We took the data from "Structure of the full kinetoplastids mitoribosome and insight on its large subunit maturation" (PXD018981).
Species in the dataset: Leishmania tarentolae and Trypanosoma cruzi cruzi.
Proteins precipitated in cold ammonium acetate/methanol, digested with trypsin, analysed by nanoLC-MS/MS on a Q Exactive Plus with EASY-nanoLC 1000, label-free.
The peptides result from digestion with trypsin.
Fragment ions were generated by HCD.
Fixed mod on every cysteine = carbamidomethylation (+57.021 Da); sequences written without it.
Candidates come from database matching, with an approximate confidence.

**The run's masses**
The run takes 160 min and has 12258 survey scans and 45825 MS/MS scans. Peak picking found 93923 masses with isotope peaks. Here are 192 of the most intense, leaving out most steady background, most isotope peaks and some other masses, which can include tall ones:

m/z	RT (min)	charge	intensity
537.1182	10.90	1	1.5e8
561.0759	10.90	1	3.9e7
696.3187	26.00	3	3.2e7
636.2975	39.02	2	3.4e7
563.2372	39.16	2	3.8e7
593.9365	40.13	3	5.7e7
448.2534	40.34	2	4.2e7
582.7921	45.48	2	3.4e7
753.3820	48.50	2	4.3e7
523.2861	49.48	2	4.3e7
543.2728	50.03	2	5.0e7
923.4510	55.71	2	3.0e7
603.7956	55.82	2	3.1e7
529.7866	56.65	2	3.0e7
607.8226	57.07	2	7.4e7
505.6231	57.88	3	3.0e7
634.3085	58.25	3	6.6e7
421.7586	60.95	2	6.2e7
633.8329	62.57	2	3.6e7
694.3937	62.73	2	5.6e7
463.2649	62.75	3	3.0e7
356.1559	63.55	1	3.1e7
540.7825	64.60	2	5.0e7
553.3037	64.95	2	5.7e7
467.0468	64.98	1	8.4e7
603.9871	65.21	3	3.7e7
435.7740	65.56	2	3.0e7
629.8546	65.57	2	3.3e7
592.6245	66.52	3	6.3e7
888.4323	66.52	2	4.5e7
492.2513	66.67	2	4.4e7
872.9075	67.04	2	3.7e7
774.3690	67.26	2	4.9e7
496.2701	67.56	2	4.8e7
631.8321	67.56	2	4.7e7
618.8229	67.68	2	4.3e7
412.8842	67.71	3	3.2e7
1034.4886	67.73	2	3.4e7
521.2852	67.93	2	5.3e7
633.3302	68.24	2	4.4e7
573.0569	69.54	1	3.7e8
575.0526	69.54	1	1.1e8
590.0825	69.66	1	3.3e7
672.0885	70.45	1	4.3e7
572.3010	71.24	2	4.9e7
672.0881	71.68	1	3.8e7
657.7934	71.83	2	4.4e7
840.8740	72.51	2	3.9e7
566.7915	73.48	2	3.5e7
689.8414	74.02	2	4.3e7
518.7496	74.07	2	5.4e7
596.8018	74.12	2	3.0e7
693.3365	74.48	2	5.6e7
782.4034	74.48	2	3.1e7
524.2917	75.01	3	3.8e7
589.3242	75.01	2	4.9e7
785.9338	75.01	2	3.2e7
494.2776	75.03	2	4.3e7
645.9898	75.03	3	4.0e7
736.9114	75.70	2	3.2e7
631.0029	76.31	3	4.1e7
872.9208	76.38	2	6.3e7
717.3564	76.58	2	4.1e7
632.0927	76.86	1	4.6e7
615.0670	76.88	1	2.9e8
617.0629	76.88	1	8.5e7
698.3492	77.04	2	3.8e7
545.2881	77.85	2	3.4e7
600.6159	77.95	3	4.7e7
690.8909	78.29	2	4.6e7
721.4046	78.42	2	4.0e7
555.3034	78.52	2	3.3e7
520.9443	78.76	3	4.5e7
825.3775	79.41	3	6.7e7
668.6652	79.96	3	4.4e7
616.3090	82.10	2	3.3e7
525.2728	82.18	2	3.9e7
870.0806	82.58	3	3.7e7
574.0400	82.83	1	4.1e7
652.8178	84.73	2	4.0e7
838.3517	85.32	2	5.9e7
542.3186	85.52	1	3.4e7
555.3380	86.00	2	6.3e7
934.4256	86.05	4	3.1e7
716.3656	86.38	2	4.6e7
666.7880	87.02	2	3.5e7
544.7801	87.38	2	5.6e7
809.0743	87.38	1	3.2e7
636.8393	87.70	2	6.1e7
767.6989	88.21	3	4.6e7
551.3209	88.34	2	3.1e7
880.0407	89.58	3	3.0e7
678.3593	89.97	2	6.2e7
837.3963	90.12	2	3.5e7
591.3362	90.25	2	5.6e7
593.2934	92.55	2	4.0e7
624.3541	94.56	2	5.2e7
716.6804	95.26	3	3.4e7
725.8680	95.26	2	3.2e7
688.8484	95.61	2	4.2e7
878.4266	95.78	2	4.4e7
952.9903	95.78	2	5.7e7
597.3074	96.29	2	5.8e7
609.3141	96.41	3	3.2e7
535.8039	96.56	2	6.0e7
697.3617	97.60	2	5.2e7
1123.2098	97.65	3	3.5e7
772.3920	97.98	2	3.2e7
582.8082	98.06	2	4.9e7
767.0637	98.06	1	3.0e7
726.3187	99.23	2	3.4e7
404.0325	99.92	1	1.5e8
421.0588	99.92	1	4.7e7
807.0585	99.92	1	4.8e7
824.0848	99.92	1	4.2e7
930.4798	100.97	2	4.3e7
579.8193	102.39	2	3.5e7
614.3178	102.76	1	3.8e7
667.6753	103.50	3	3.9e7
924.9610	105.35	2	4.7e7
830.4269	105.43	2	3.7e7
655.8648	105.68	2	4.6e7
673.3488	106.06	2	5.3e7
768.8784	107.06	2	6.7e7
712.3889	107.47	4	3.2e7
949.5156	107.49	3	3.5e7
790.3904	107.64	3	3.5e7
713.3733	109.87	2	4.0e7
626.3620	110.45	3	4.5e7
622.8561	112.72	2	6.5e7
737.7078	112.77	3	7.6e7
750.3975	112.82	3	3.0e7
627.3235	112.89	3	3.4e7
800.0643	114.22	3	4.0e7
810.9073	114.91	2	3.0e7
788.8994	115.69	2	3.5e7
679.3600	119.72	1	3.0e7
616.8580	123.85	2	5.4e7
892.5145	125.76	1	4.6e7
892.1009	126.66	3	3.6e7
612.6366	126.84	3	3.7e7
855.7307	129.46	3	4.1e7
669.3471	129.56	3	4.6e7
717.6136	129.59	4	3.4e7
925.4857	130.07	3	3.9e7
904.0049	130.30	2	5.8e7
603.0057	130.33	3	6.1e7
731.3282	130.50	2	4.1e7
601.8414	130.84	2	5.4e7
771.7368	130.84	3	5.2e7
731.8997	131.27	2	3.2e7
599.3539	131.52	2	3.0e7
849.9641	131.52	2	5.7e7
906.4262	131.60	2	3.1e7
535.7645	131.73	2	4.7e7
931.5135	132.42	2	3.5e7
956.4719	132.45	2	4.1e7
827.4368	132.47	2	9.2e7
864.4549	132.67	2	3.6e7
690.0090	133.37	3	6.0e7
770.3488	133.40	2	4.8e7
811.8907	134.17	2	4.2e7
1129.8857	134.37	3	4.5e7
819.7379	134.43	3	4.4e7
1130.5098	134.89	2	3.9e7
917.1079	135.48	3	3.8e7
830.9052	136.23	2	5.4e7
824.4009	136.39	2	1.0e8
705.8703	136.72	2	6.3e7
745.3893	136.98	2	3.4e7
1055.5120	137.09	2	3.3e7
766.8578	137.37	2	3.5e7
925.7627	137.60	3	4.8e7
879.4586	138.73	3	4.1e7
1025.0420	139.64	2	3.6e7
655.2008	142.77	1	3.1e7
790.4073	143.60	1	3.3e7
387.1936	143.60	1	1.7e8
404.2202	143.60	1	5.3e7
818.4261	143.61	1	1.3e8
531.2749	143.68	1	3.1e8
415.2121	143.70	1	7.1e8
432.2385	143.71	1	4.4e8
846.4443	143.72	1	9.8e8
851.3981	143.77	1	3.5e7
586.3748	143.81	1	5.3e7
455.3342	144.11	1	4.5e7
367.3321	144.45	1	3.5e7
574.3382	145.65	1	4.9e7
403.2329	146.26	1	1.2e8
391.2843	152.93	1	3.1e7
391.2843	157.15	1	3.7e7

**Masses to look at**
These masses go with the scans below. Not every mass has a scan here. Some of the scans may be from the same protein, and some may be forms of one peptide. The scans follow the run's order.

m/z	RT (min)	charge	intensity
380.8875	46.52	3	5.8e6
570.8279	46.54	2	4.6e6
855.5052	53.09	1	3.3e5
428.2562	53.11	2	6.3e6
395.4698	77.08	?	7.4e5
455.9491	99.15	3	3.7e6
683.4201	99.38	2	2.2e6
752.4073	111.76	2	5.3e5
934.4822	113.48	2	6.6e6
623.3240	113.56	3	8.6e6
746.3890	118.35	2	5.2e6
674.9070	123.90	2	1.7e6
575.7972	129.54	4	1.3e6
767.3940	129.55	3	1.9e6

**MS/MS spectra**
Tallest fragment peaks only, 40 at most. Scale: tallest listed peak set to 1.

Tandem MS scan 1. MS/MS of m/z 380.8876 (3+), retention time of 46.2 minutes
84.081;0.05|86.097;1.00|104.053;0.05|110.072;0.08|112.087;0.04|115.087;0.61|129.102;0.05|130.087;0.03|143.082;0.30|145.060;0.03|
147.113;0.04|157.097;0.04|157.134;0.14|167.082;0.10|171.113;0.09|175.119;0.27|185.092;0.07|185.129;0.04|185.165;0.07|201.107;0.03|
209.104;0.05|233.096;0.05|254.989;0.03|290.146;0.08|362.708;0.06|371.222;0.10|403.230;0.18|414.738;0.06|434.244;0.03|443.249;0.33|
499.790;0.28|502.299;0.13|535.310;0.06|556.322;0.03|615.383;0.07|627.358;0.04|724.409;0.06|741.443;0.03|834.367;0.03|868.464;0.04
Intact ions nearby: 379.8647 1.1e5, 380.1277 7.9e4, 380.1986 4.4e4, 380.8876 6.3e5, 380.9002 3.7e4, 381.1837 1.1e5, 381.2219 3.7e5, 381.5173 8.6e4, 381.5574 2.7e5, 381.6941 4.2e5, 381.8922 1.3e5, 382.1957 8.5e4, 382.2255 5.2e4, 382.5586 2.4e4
Possible sequences:
#1 AALGSPALRER [0.99]
Peak identities:
m/z 86.097: Imm-L/I
m/z 112.087: Imm-R-NH3
m/z 115.087: a2
m/z 143.082: b2
m/z 145.060: int(GS)
m/z 157.097: int(SP-CO)
m/z 157.134: int(AL-CO)
m/z 167.082: int(SP-H2O)
m/z 171.113: int(LG)
m/z 175.119: y1
m/z 185.092: int(SP)
m/z 185.129: int(AL)
m/z 362.708: y6-NH3++
m/z 371.222: y6++
m/z 414.738: y7++
m/z 434.244: y8-H2O++
m/z 443.249: y8++
m/z 499.790: y9++
m/z 535.310: y10++
m/z 556.322: y4-NH3
m/z 627.358: y5-NH3
m/z 724.409: y6-NH3
m/z 741.443: y6
m/z 868.464: y8-NH3

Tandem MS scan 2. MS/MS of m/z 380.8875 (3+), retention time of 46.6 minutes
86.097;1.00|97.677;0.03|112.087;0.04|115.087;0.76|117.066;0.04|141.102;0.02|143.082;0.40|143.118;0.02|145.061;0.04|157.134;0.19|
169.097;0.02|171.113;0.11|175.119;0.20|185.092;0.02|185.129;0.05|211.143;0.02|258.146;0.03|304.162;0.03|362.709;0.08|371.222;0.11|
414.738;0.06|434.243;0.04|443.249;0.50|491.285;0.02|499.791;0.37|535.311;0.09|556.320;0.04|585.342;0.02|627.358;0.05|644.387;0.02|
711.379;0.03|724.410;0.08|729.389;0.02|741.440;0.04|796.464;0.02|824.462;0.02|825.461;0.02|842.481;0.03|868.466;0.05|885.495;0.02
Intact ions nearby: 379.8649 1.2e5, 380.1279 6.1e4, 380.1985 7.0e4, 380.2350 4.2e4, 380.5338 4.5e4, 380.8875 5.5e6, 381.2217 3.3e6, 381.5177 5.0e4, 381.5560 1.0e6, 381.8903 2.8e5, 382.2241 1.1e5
Same precursor as scan 1 and at about the same time. The peaks in common include that scan's b2, y1, y6, y6++, y7++, y8++, y9++ and y10++.
Possible sequences:
#1 AALGSPALRER [0.99]
Peak identities:
m/z 86.097: Imm-L/I
m/z 112.087: Imm-R-NH3
m/z 115.087: a2
m/z 117.066: int(GS-CO)
m/z 141.102: int(PA-CO)
m/z 143.082: b2
m/z 143.118: int(LG-CO)
m/z 145.061: int(GS)
m/z 157.134: int(AL-CO)
m/z 169.097: int(PA)
m/z 171.113: int(LG)
m/z 175.119: y1
m/z 185.092: int(SP)
m/z 185.129: int(AL)
m/z 258.146: int(LGS)
m/z 304.162: y2
m/z 362.709: y6-NH3++
m/z 371.222: y6++
m/z 414.738: y7++
m/z 434.243: y8-H2O++
m/z 443.249: y8++
m/z 499.791: y9++
m/z 535.311: y10++
m/z 556.320: y4-NH3
m/z 627.358: y5-NH3
m/z 644.387: y5
m/z 724.410: y6-NH3
m/z 741.440: y6
m/z 868.466: y8-NH3
m/z 885.495: y8

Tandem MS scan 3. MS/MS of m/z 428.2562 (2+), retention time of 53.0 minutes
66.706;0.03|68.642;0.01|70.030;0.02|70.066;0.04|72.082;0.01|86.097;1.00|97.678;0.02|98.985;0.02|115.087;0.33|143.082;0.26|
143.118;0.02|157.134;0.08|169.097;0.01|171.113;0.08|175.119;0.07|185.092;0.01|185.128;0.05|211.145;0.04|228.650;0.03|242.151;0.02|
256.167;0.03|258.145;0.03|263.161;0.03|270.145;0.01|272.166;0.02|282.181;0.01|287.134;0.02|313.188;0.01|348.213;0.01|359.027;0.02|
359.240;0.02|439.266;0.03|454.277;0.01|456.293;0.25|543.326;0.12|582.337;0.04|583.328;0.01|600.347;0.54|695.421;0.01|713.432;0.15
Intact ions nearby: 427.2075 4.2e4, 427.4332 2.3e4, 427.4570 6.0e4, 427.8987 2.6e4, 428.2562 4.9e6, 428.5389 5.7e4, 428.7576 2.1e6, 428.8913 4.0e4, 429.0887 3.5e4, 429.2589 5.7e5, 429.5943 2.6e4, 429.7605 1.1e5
Compared with scan 2, the neutral mass is about 285.14 Da lighter. The peaks in common include scan 2's b2 and y1. Moved by the same mass, divided by the ion's charge: that scan's y5 to 359.240 (y3 here), y6 to 456.293 (y4 here), y6++ to 228.650 (y4++ here), y7++ to 272.166 (y5++ here), y8 to 600.347 (y6 here).
Possible sequences:
#1 AALGSPALR [0.99]
Peak identities:
m/z 70.066: Imm-P
m/z 86.097: Imm-L/I
m/z 115.087: a2
m/z 143.082: b2
m/z 143.118: int(LG-CO)
m/z 157.134: int(AL-CO)
m/z 169.097: int(PA)
m/z 171.113: int(LG)
m/z 175.119: y1
m/z 185.092: int(SP)
m/z 185.128: int(AL)
m/z 228.650: y4++
m/z 242.151: int(ALG)
m/z 256.167: b3
m/z 258.145: int(LGS)
m/z 263.161: y5-H2O++
m/z 272.166: y5++
m/z 282.181: int(PAL)
m/z 313.188: b4
m/z 348.213: y7-H2O++
m/z 359.240: y3
m/z 439.266: y4-NH3
m/z 456.293: y4
m/z 543.326: y5
m/z 582.337: y6-H2O
m/z 600.347: y6
m/z 695.421: y7-H2O
m/z 713.432: y7

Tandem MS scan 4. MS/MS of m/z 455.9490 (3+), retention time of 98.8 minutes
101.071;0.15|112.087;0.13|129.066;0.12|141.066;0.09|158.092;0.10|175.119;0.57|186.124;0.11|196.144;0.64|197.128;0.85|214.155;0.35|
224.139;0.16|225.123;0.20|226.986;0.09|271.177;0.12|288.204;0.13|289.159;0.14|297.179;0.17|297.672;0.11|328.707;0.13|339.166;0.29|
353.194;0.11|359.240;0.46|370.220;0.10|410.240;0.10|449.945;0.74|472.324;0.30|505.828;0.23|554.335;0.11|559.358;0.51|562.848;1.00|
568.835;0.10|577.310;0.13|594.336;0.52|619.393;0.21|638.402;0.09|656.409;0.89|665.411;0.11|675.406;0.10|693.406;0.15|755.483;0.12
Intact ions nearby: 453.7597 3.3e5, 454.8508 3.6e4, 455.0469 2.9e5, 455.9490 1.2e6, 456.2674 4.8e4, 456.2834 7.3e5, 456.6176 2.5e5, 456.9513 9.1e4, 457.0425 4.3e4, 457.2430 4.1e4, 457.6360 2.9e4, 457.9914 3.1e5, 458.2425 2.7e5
Possible sequences:
#1 QLNVRVPSLALR [0.99]
Peak identities:
m/z 101.071: a1
m/z 112.087: Imm-R-NH3
m/z 158.092: y1-NH3
m/z 175.119: y1
m/z 197.128: int(VP)
m/z 214.155: a2
m/z 224.139: b2-H2O
m/z 225.123: b2-NH3
m/z 271.177: y2-NH3
m/z 288.204: y2
m/z 297.179: b5-H2O++
m/z 297.672: b5-NH3++
m/z 328.707: y6++
m/z 339.166: b3-NH3
m/z 359.240: y3
m/z 370.220: int(NVR)
m/z 449.945: p-H2O+++
m/z 472.324: y4
m/z 505.828: y9++
m/z 554.335: y10-NH3++
m/z 559.358: y5
m/z 562.848: y10++
m/z 594.336: b5-NH3
m/z 619.393: y11++
m/z 638.402: y6-H2O
m/z 656.409: y6
m/z 693.406: b6-NH3
m/z 755.483: y7

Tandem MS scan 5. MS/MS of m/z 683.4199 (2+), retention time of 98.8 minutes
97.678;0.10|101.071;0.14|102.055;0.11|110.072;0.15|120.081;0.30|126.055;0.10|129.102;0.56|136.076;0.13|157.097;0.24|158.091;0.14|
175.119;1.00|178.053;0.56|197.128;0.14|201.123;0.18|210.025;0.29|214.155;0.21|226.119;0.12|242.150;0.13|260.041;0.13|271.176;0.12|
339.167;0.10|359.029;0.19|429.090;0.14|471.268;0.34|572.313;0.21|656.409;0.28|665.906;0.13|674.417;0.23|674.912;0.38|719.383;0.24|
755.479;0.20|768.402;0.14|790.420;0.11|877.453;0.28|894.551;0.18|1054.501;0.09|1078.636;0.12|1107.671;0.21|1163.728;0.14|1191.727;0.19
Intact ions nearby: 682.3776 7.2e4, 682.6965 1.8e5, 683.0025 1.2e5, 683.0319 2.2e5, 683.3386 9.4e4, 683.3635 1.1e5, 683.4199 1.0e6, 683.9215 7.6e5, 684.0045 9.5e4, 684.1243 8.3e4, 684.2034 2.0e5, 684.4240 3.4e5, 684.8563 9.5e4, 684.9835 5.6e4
Same neutral mass as scan 4, at another charge and at about the same time. Shared peaks include that scan's y1, y6 and y7.
Possible sequences:
#1 QLNVRVPSLALR [0.90]
Peak identities:
m/z 101.071: a1
m/z 158.091: y1-NH3
m/z 175.119: y1
m/z 197.128: int(VP)
m/z 201.123: int(SL)
m/z 214.155: a2
m/z 242.150: b2
m/z 271.176: y2-NH3
m/z 339.167: b3-NH3
m/z 656.409: y6
m/z 674.417: p-H2O++
m/z 674.912: p-NH3++
m/z 755.479: y7
m/z 894.551: y8-NH3
m/z 1078.636: b10
m/z 1107.671: y10-NH3
m/z 1163.728: a11
m/z 1191.727: b11

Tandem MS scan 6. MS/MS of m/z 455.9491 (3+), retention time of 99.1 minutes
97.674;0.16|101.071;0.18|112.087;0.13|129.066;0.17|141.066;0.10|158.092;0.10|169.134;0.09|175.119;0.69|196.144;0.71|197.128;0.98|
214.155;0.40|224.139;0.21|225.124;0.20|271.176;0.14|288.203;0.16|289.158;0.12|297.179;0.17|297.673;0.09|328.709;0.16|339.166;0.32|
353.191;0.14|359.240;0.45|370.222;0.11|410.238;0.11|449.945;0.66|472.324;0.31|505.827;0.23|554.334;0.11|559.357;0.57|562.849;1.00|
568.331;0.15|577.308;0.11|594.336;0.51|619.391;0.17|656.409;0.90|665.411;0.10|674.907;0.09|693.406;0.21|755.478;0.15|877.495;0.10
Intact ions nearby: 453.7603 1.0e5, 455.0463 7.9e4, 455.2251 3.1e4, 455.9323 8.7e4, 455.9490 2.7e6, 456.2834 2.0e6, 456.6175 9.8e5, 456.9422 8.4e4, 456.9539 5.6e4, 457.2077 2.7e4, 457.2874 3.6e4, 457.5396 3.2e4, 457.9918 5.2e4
The same neutral mass as scan 5, at another charge and at about the same time. Recurring here: that scan's y1, y6 and y7.
Possible sequences:
#1 QLNVRVPSLALR [0.99]
Peak identities:
m/z 101.071: a1
m/z 112.087: Imm-R-NH3
m/z 158.092: y1-NH3
m/z 169.134: int(VP-CO)
m/z 175.119: y1
m/z 197.128: int(VP)
m/z 214.155: a2
m/z 224.139: b2-H2O
m/z 225.124: b2-NH3
m/z 271.176: y2-NH3
m/z 288.203: y2
m/z 297.179: b5-H2O++
m/z 297.673: b5-NH3++
m/z 328.709: y6++
m/z 339.166: b3-NH3
m/z 359.240: y3
m/z 370.222: int(NVR)
m/z 449.945: p-H2O+++
m/z 472.324: y4
m/z 505.827: y9++
m/z 554.334: y10-NH3++
m/z 559.357: y5
m/z 562.849: y10++
m/z 594.336: b5-NH3
m/z 619.391: y11++
m/z 656.409: y6
m/z 693.406: b6-NH3
m/z 755.478: y7
m/z 877.495: b8-NH3

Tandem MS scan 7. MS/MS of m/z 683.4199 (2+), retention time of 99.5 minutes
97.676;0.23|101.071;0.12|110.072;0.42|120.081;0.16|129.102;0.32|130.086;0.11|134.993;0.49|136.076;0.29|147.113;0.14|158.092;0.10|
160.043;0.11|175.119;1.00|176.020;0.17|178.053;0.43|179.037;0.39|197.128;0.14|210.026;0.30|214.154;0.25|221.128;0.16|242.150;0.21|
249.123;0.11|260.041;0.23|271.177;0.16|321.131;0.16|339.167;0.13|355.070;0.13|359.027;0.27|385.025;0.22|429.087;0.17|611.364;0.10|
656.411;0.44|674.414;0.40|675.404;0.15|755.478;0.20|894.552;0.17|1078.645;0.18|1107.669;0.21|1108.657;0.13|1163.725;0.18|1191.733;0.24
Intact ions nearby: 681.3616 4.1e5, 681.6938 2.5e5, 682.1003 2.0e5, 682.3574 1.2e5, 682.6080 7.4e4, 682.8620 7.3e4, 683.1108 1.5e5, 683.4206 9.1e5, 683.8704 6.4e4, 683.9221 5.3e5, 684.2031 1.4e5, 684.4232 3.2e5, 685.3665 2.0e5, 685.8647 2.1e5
Same precursor as scan 5. The peaks in common include that scan's b2, b10, b11, y1, y6 and y7.
Possible sequences:
#1 QLNVRVPSLALR [0.90]
Peak identities:
m/z 101.071: a1
m/z 158.092: y1-NH3
m/z 175.119: y1
m/z 197.128: int(VP)
m/z 214.154: a2
m/z 242.150: b2
m/z 271.177: y2-NH3
m/z 339.167: b3-NH3
m/z 611.364: b5
m/z 656.411: y6
m/z 674.414: p-H2O++
m/z 755.478: y7
m/z 894.552: y8-NH3
m/z 1078.645: b10
m/z 1107.669: y10-NH3
m/z 1163.725: a11
m/z 1191.733: b11

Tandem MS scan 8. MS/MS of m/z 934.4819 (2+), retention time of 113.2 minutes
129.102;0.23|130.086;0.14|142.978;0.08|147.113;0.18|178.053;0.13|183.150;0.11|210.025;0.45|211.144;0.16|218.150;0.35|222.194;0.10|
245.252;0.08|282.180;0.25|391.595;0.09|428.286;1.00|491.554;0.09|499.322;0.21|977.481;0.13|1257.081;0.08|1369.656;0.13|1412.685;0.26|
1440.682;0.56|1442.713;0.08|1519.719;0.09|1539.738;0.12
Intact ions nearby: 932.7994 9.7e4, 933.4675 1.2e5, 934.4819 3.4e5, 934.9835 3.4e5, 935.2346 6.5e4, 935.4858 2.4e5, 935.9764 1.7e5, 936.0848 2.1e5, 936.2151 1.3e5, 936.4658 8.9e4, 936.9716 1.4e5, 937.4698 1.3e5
Possible sequences:
#1 GYRDIESGVSSFAAPLAK [0.90]
Peak identities:
m/z 129.102: y1-H2O
m/z 130.086: y1-NH3
m/z 147.113: y1
m/z 183.150: int(PL-CO)
m/z 211.144: int(PL)
m/z 218.150: y2
m/z 282.180: int(APL)
m/z 428.286: y4
m/z 499.322: y5
m/z 977.481: b9
m/z 1369.656: b13
m/z 1412.685: a14
m/z 1440.682: b14
m/z 1519.719: b15-H2O

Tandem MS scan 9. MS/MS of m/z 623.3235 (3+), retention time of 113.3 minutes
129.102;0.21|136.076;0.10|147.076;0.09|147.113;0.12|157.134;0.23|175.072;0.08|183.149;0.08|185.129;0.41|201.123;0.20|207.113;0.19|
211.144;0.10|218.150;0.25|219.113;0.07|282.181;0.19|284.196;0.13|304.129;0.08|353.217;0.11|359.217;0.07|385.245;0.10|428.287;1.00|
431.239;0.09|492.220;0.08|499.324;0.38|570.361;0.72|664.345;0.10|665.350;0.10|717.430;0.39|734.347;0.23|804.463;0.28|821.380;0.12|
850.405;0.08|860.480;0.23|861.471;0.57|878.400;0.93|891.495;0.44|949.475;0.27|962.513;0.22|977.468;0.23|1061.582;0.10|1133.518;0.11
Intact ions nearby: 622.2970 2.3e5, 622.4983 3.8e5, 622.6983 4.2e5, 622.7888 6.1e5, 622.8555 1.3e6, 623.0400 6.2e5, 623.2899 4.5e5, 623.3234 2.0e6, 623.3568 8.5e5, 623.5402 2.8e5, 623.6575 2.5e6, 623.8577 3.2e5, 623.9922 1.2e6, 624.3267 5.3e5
Same neutral mass as scan 8, at another charge and at about the same time. The peaks in common include scan 8's b9, y1, y2, y4 and y5.
Possible sequences:
#1 GYRDIESGVSSFAAPLAK [0.99]
Peak identities:
m/z 129.102: y1-H2O
m/z 136.076: Imm-Y
m/z 147.076: int(SS-CO)
m/z 147.113: y1
m/z 157.134: int(LA-CO)
m/z 175.072: int(SS)
m/z 183.149: int(PL-CO)
m/z 185.129: int(LA)
m/z 201.123: y2-NH3
m/z 211.144: int(PL)
m/z 218.150: y2
m/z 219.113: int(FA)
m/z 282.181: int(APL)
m/z 353.217: int(AAPL)
m/z 359.217: y7++
m/z 428.287: y4
m/z 492.220: b4
m/z 499.324: y5
m/z 570.361: y6
m/z 717.430: y7
m/z 734.347: b6
m/z 804.463: y8
m/z 821.380: b7
m/z 850.405: a8
m/z 878.400: b8
m/z 891.495: y9
m/z 949.475: a9
m/z 977.468: b9
m/z 1133.518: b11-H2O

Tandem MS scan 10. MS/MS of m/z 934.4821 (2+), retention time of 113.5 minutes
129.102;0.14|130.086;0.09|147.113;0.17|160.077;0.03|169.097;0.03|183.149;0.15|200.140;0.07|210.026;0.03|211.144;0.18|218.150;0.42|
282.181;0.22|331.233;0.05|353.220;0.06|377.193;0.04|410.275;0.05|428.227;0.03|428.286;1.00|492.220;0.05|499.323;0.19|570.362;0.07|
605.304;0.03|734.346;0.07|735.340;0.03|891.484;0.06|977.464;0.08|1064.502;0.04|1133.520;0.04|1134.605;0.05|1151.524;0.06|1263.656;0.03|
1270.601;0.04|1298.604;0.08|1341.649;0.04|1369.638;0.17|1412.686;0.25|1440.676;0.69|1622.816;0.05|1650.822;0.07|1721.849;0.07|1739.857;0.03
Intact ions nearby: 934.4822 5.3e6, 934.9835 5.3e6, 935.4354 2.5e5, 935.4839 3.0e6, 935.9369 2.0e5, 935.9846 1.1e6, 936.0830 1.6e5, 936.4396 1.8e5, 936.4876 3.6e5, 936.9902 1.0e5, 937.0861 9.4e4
Same precursor as scan 8 and at about the same time. Recurring here: that scan's b9, b13, b14, y1, y2, y4 and y5.
Possible sequences:
#1 GYRDIESGVSSFAAPLAK [0.99]
Peak identities:
m/z 129.102: y1-H2O
m/z 130.086: y1-NH3
m/z 147.113: y1
m/z 169.097: int(AP)
m/z 183.149: int(PL-CO)
m/z 200.140: y2-H2O
m/z 211.144: int(PL)
m/z 218.150: y2
m/z 282.181: int(APL)
m/z 331.233: y3
m/z 353.220: int(AAPL)
m/z 377.193: b3
m/z 410.275: y4-H2O
m/z 428.286: y4
m/z 492.220: b4
m/z 499.323: y5
m/z 570.362: y6
m/z 605.304: b5
m/z 734.346: b6
m/z 977.464: b9
m/z 1064.502: b10
m/z 1133.520: b11-H2O
m/z 1134.605: y12
m/z 1151.524: b11
m/z 1263.656: y13
m/z 1270.601: a12
m/z 1298.604: b12
m/z 1341.649: a13
m/z 1369.638: b13
m/z 1412.686: a14
m/z 1440.676: b14
m/z 1622.816: a16
m/z 1650.822: b16
m/z 1721.849: b17

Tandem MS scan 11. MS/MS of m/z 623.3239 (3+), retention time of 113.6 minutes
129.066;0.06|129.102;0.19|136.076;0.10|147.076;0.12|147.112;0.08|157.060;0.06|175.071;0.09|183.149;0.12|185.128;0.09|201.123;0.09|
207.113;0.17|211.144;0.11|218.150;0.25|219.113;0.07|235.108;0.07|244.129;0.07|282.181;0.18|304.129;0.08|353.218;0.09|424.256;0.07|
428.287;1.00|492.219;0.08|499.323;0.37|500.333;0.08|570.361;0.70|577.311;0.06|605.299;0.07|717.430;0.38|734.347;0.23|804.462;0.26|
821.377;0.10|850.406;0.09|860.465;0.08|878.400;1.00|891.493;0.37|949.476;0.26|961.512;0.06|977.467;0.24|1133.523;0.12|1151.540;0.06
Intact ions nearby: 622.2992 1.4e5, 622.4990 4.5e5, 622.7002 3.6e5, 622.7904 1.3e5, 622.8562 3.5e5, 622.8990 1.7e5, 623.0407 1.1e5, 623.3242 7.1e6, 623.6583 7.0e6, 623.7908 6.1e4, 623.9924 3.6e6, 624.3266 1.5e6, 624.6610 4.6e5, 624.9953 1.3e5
The same neutral mass as scan 10, at another charge and at about the same time. Shared peaks include scan 10's b6, b9, b11, y1, y2, y4, y5 and y6.
Possible sequences:
#1 GYRDIESGVSSFAAPLAK [0.99]
Peak identities:
m/z 129.102: y1-H2O
m/z 136.076: Imm-Y
m/z 147.076: int(SS-CO)
m/z 147.112: y1
m/z 157.060: int(SS-H2O)
m/z 175.071: int(SS)
m/z 183.149: int(PL-CO)
m/z 185.128: int(LA)
m/z 201.123: y2-NH3
m/z 207.113: int(SF-CO)
m/z 211.144: int(PL)
m/z 218.150: y2
m/z 219.113: int(FA)
m/z 235.108: int(SF)
m/z 244.129: int(SGV)
m/z 282.181: int(APL)
m/z 353.218: int(AAPL)
m/z 428.287: y4
m/z 492.219: b4
m/z 499.323: y5
m/z 570.361: y6
m/z 577.311: a5
m/z 605.299: b5
m/z 717.430: y7
m/z 734.347: b6
m/z 804.462: y8
m/z 821.377: b7
m/z 850.406: a8
m/z 878.400: b8
m/z 891.493: y9
m/z 949.476: a9
m/z 977.467: b9
m/z 1133.523: b11-H2O
m/z 1151.540: b11

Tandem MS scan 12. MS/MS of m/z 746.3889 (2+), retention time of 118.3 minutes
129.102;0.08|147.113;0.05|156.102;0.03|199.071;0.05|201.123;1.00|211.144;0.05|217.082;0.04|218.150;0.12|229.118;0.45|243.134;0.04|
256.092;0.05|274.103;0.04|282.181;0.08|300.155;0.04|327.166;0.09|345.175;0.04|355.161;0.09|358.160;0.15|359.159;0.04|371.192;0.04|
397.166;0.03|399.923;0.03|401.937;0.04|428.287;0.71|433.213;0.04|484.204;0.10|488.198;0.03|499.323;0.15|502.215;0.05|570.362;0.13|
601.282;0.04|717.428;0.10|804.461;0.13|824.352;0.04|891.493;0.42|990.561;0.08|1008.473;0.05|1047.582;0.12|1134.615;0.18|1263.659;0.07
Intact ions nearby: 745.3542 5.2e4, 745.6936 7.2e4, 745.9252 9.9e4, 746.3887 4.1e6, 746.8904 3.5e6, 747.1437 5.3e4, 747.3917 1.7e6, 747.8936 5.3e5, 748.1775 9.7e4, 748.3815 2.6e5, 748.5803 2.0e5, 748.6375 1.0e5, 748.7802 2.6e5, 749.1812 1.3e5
Against scan 9, the neutral mass is about 376.19 Da lighter. Shared peaks include that scan's y1, y2, y4, y5, y6, y7, y8 and y9. Shifted by that mass: that scan's b6 to 358.160 (b3 here), b8 to 502.215 (b5 here), b9 to 601.282 (b6 here).
Possible sequences:
#1 DIESGVSSFAAPLAK [0.99]
Peak identities:
m/z 129.102: y1-H2O
m/z 147.113: y1
m/z 199.071: int(ES-H2O)
m/z 201.123: a2
m/z 211.144: int(PL)
m/z 217.082: int(ES)
m/z 218.150: y2
m/z 229.118: b2
m/z 243.134: int(IE)
m/z 256.092: int(ESG-H2O)
m/z 274.103: int(ESG)
m/z 282.181: int(APL)
m/z 358.160: b3
m/z 428.287: y4
m/z 484.204: b5-H2O
m/z 499.323: y5
m/z 502.215: b5
m/z 570.362: y6
m/z 601.282: b6
m/z 717.428: y7
m/z 804.461: y8
m/z 891.493: y9
m/z 990.561: y10
m/z 1047.582: y11
m/z 1134.615: y12
m/z 1263.659: y13

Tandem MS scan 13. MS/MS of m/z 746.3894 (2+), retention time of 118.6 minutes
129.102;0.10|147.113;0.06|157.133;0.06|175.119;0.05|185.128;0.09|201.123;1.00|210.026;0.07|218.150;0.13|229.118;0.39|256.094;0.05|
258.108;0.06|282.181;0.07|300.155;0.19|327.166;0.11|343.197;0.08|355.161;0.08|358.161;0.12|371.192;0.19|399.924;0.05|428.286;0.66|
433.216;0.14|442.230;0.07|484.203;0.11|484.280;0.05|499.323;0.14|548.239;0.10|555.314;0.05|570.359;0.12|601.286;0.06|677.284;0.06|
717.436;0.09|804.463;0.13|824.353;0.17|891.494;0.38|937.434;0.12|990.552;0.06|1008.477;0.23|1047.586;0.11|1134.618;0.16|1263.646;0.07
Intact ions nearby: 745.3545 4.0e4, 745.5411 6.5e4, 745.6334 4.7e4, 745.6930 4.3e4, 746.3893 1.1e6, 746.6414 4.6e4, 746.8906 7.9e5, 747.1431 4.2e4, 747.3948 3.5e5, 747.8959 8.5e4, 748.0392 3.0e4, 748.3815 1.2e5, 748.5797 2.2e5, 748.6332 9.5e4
The same precursor as scan 12 and at about the same time. Shared peaks include that scan's y6, y7, y8, y9, y10, y11, y12 and y13.
Possible sequences:
#1 DIESGVSSFAAPLAK [0.99]
Peak identities:
m/z 129.102: y1-H2O
m/z 147.113: y1
m/z 157.133: int(LA-CO)
m/z 185.128: int(LA)
m/z 201.123: a2
m/z 218.150: y2
m/z 229.118: b2
m/z 282.181: int(APL)
m/z 358.161: b3
m/z 428.286: y4
m/z 484.203: b5-H2O
m/z 499.323: y5
m/z 570.359: y6
m/z 601.286: b6
m/z 717.436: y7
m/z 804.463: y8
m/z 891.494: y9
m/z 990.552: y10
m/z 1047.586: y11
m/z 1134.618: y12
m/z 1263.646: y13

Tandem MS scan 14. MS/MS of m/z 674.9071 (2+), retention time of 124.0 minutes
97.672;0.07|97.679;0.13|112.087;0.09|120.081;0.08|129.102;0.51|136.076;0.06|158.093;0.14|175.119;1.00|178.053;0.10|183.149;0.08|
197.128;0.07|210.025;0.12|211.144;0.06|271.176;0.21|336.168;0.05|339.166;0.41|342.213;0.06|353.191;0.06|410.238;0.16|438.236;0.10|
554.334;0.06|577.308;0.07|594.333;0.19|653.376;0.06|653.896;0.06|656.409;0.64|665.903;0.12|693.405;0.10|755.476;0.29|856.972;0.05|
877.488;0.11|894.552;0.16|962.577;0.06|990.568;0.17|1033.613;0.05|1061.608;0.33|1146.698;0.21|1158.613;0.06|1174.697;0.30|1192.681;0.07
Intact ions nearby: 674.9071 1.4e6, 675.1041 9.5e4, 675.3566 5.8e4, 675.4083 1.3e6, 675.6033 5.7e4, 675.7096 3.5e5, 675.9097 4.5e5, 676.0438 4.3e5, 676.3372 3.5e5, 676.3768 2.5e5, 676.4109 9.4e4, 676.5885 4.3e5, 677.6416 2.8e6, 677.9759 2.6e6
Against scan 4, this peptide measures about 17.03 Da lighter. Recurring here: scan 4's y1, y6 and y7.
Possible sequences:
#1 [-17.0265]-QLNVRVPSLALR [0.99]
Peak identities:
m/z 112.087: Imm-R-NH3
m/z 158.093: y1-NH3
m/z 175.119: y1
m/z 197.128: a2
m/z 271.176: y2-NH3
m/z 339.166: b3
m/z 342.213: y3-NH3
m/z 410.238: a4
m/z 438.236: b4
m/z 554.334: y10-NH3++
m/z 577.308: b5-NH3
m/z 594.333: b5
m/z 656.409: y6
m/z 665.903: p-H2O++
m/z 693.405: b6
m/z 755.476: y7
m/z 877.488: b8
m/z 894.552: y8-NH3
m/z 962.577: a9
m/z 990.568: b9
m/z 1033.613: a10
m/z 1061.608: b10
m/z 1146.698: a11
m/z 1174.697: b11

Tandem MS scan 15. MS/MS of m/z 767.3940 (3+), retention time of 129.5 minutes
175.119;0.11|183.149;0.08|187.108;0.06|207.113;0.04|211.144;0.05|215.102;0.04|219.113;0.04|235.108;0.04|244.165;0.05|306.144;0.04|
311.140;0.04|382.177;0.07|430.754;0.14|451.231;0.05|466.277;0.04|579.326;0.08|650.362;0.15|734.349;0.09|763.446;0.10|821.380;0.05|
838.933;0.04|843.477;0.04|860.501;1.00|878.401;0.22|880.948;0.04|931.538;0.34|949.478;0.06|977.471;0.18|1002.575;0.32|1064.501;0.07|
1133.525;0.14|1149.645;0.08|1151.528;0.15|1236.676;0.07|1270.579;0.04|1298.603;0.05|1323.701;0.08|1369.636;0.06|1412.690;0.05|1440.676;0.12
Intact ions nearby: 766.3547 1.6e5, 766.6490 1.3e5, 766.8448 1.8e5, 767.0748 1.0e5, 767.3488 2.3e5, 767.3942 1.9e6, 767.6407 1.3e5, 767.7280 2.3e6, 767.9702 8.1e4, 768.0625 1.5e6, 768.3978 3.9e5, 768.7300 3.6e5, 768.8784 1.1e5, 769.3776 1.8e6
Relative to scan 11, this peptide measures about 432.21 Da heavier. The peaks in common include that scan's b6, b7, b8, b9 and b11. Shifted by that mass: that scan's y1 to 579.326 (y4 here), y2 to 650.362 (y5 here), y4 to 860.501 (y7 here), y5 to 931.538 (y8 here), y6 to 1002.575 (y9 here).
Possible sequences:
#1 GYRDIESGVSSFAAPLAKFER [0.99]
Peak identities:
m/z 175.119: y1
m/z 183.149: int(PL-CO)
m/z 187.108: int(VS)
m/z 207.113: int(SF-CO)
m/z 211.144: int(PL)
m/z 219.113: int(FA)
m/z 235.108: int(SF)
m/z 306.144: int(SFA)
m/z 430.754: y7++
m/z 451.231: y3
m/z 466.277: y8++
m/z 579.326: y4
m/z 650.362: y5
m/z 734.349: b6
m/z 763.446: y6
m/z 821.380: b7
m/z 843.477: y7-NH3
m/z 860.501: y7
m/z 878.401: b8
m/z 931.538: y8
m/z 949.478: a9
m/z 977.471: b9
m/z 1002.575: y9
m/z 1064.501: b10
m/z 1133.525: b11-H2O
m/z 1149.645: y10
m/z 1151.528: b11
m/z 1236.676: y11
m/z 1298.603: b12
m/z 1323.701: y12
m/z 1369.636: b13
m/z 1412.690: a14
m/z 1440.676: b14

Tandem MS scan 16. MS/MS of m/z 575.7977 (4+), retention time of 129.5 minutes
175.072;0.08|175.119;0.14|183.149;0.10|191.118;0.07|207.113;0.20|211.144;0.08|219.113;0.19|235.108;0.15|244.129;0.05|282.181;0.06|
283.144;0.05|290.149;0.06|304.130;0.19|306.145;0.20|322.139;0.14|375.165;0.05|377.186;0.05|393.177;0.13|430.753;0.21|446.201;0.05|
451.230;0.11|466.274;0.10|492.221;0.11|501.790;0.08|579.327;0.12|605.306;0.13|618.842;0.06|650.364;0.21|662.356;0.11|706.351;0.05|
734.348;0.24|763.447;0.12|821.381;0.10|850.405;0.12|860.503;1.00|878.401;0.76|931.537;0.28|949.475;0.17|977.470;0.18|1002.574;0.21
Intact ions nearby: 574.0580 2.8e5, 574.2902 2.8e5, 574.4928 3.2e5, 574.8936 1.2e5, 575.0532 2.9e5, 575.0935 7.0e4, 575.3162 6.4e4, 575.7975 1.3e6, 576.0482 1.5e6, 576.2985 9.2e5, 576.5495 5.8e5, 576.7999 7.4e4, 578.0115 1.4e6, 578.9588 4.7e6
Same neutral mass as scan 15, in a different charge state and at about the same time. The peaks in common include scan 15's y4, y5, y6, y7, y7++, y8, y8++ and y9.
Possible sequences:
#1 GYRDIESGVSSFAAPLAKFER [0.99]
Peak identities:
m/z 175.072: int(SS)
m/z 175.119: y1
m/z 183.149: int(PL-CO)
m/z 191.118: int(FA-CO)
m/z 207.113: int(SF-CO)
m/z 211.144: int(PL)
m/z 219.113: int(FA)
m/z 235.108: int(SF)
m/z 244.129: int(SGV)
m/z 282.181: int(APL)
m/z 290.149: int(FAA)
m/z 304.130: int(SSF-H2O)
m/z 306.145: int(SFA)
m/z 322.139: int(SSF)
m/z 377.186: int(SFAA)
m/z 393.177: int(SSFA)
m/z 430.753: y7++
m/z 451.230: y3
m/z 466.274: y8++
m/z 492.221: b4
m/z 501.790: y9++
m/z 579.327: y4
m/z 605.306: b5
m/z 618.842: y11++
m/z 650.364: y5
m/z 662.356: y12++
m/z 706.351: a6
m/z 734.348: b6
m/z 763.447: y6
m/z 821.381: b7
m/z 850.405: a8
m/z 860.503: y7
m/z 878.401: b8
m/z 931.537: y8
m/z 949.475: a9
m/z 977.470: b9
m/z 1002.574: y9

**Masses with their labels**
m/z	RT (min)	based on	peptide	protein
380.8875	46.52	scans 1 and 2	AALGSPALRER	Uncharacterized protein (A0A640KHV4)
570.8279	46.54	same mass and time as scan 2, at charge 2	AALGSPALRER	Uncharacterized protein (A0A640KHV4)
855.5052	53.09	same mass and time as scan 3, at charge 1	AALGSPALR	Uncharacterized protein (A0A640KHV4)
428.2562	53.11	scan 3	AALGSPALR	Uncharacterized protein (A0A640KHV4)
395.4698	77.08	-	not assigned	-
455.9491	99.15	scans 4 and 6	QLNVRVPSLALR	Uncharacterized protein (A0A640KHV4)
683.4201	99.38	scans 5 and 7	QLNVRVPSLALR	Uncharacterized protein (A0A640KHV4)
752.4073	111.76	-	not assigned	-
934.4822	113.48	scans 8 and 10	GYRDIESGVSSFAAPLAK	Uncharacterized protein (A0A640KHV4)
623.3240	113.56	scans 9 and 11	GYRDIESGVSSFAAPLAK	Uncharacterized protein (A0A640KHV4)
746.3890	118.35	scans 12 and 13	DIESGVSSFAAPLAK	Uncharacterized protein (A0A640KHV4)
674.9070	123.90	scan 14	[-17.0265]-QLNVRVPSLALR	Uncharacterized protein (A0A640KHV4)
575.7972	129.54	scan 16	GYRDIESGVSSFAAPLAKFER	Uncharacterized protein (A0A640KHV4)
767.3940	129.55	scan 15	GYRDIESGVSSFAAPLAKFER	Uncharacterized protein (A0A640KHV4)

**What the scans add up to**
- Scans 1, 2, 3, 4, 5, 6, 7, 8, 9, 10, 11, 12, 13, 14, 15 and 16: 6 peptides of Uncharacterized protein (LtaPh_2214500, A0A640KHV4). These scans cover residues 120-163 of its 445 residues.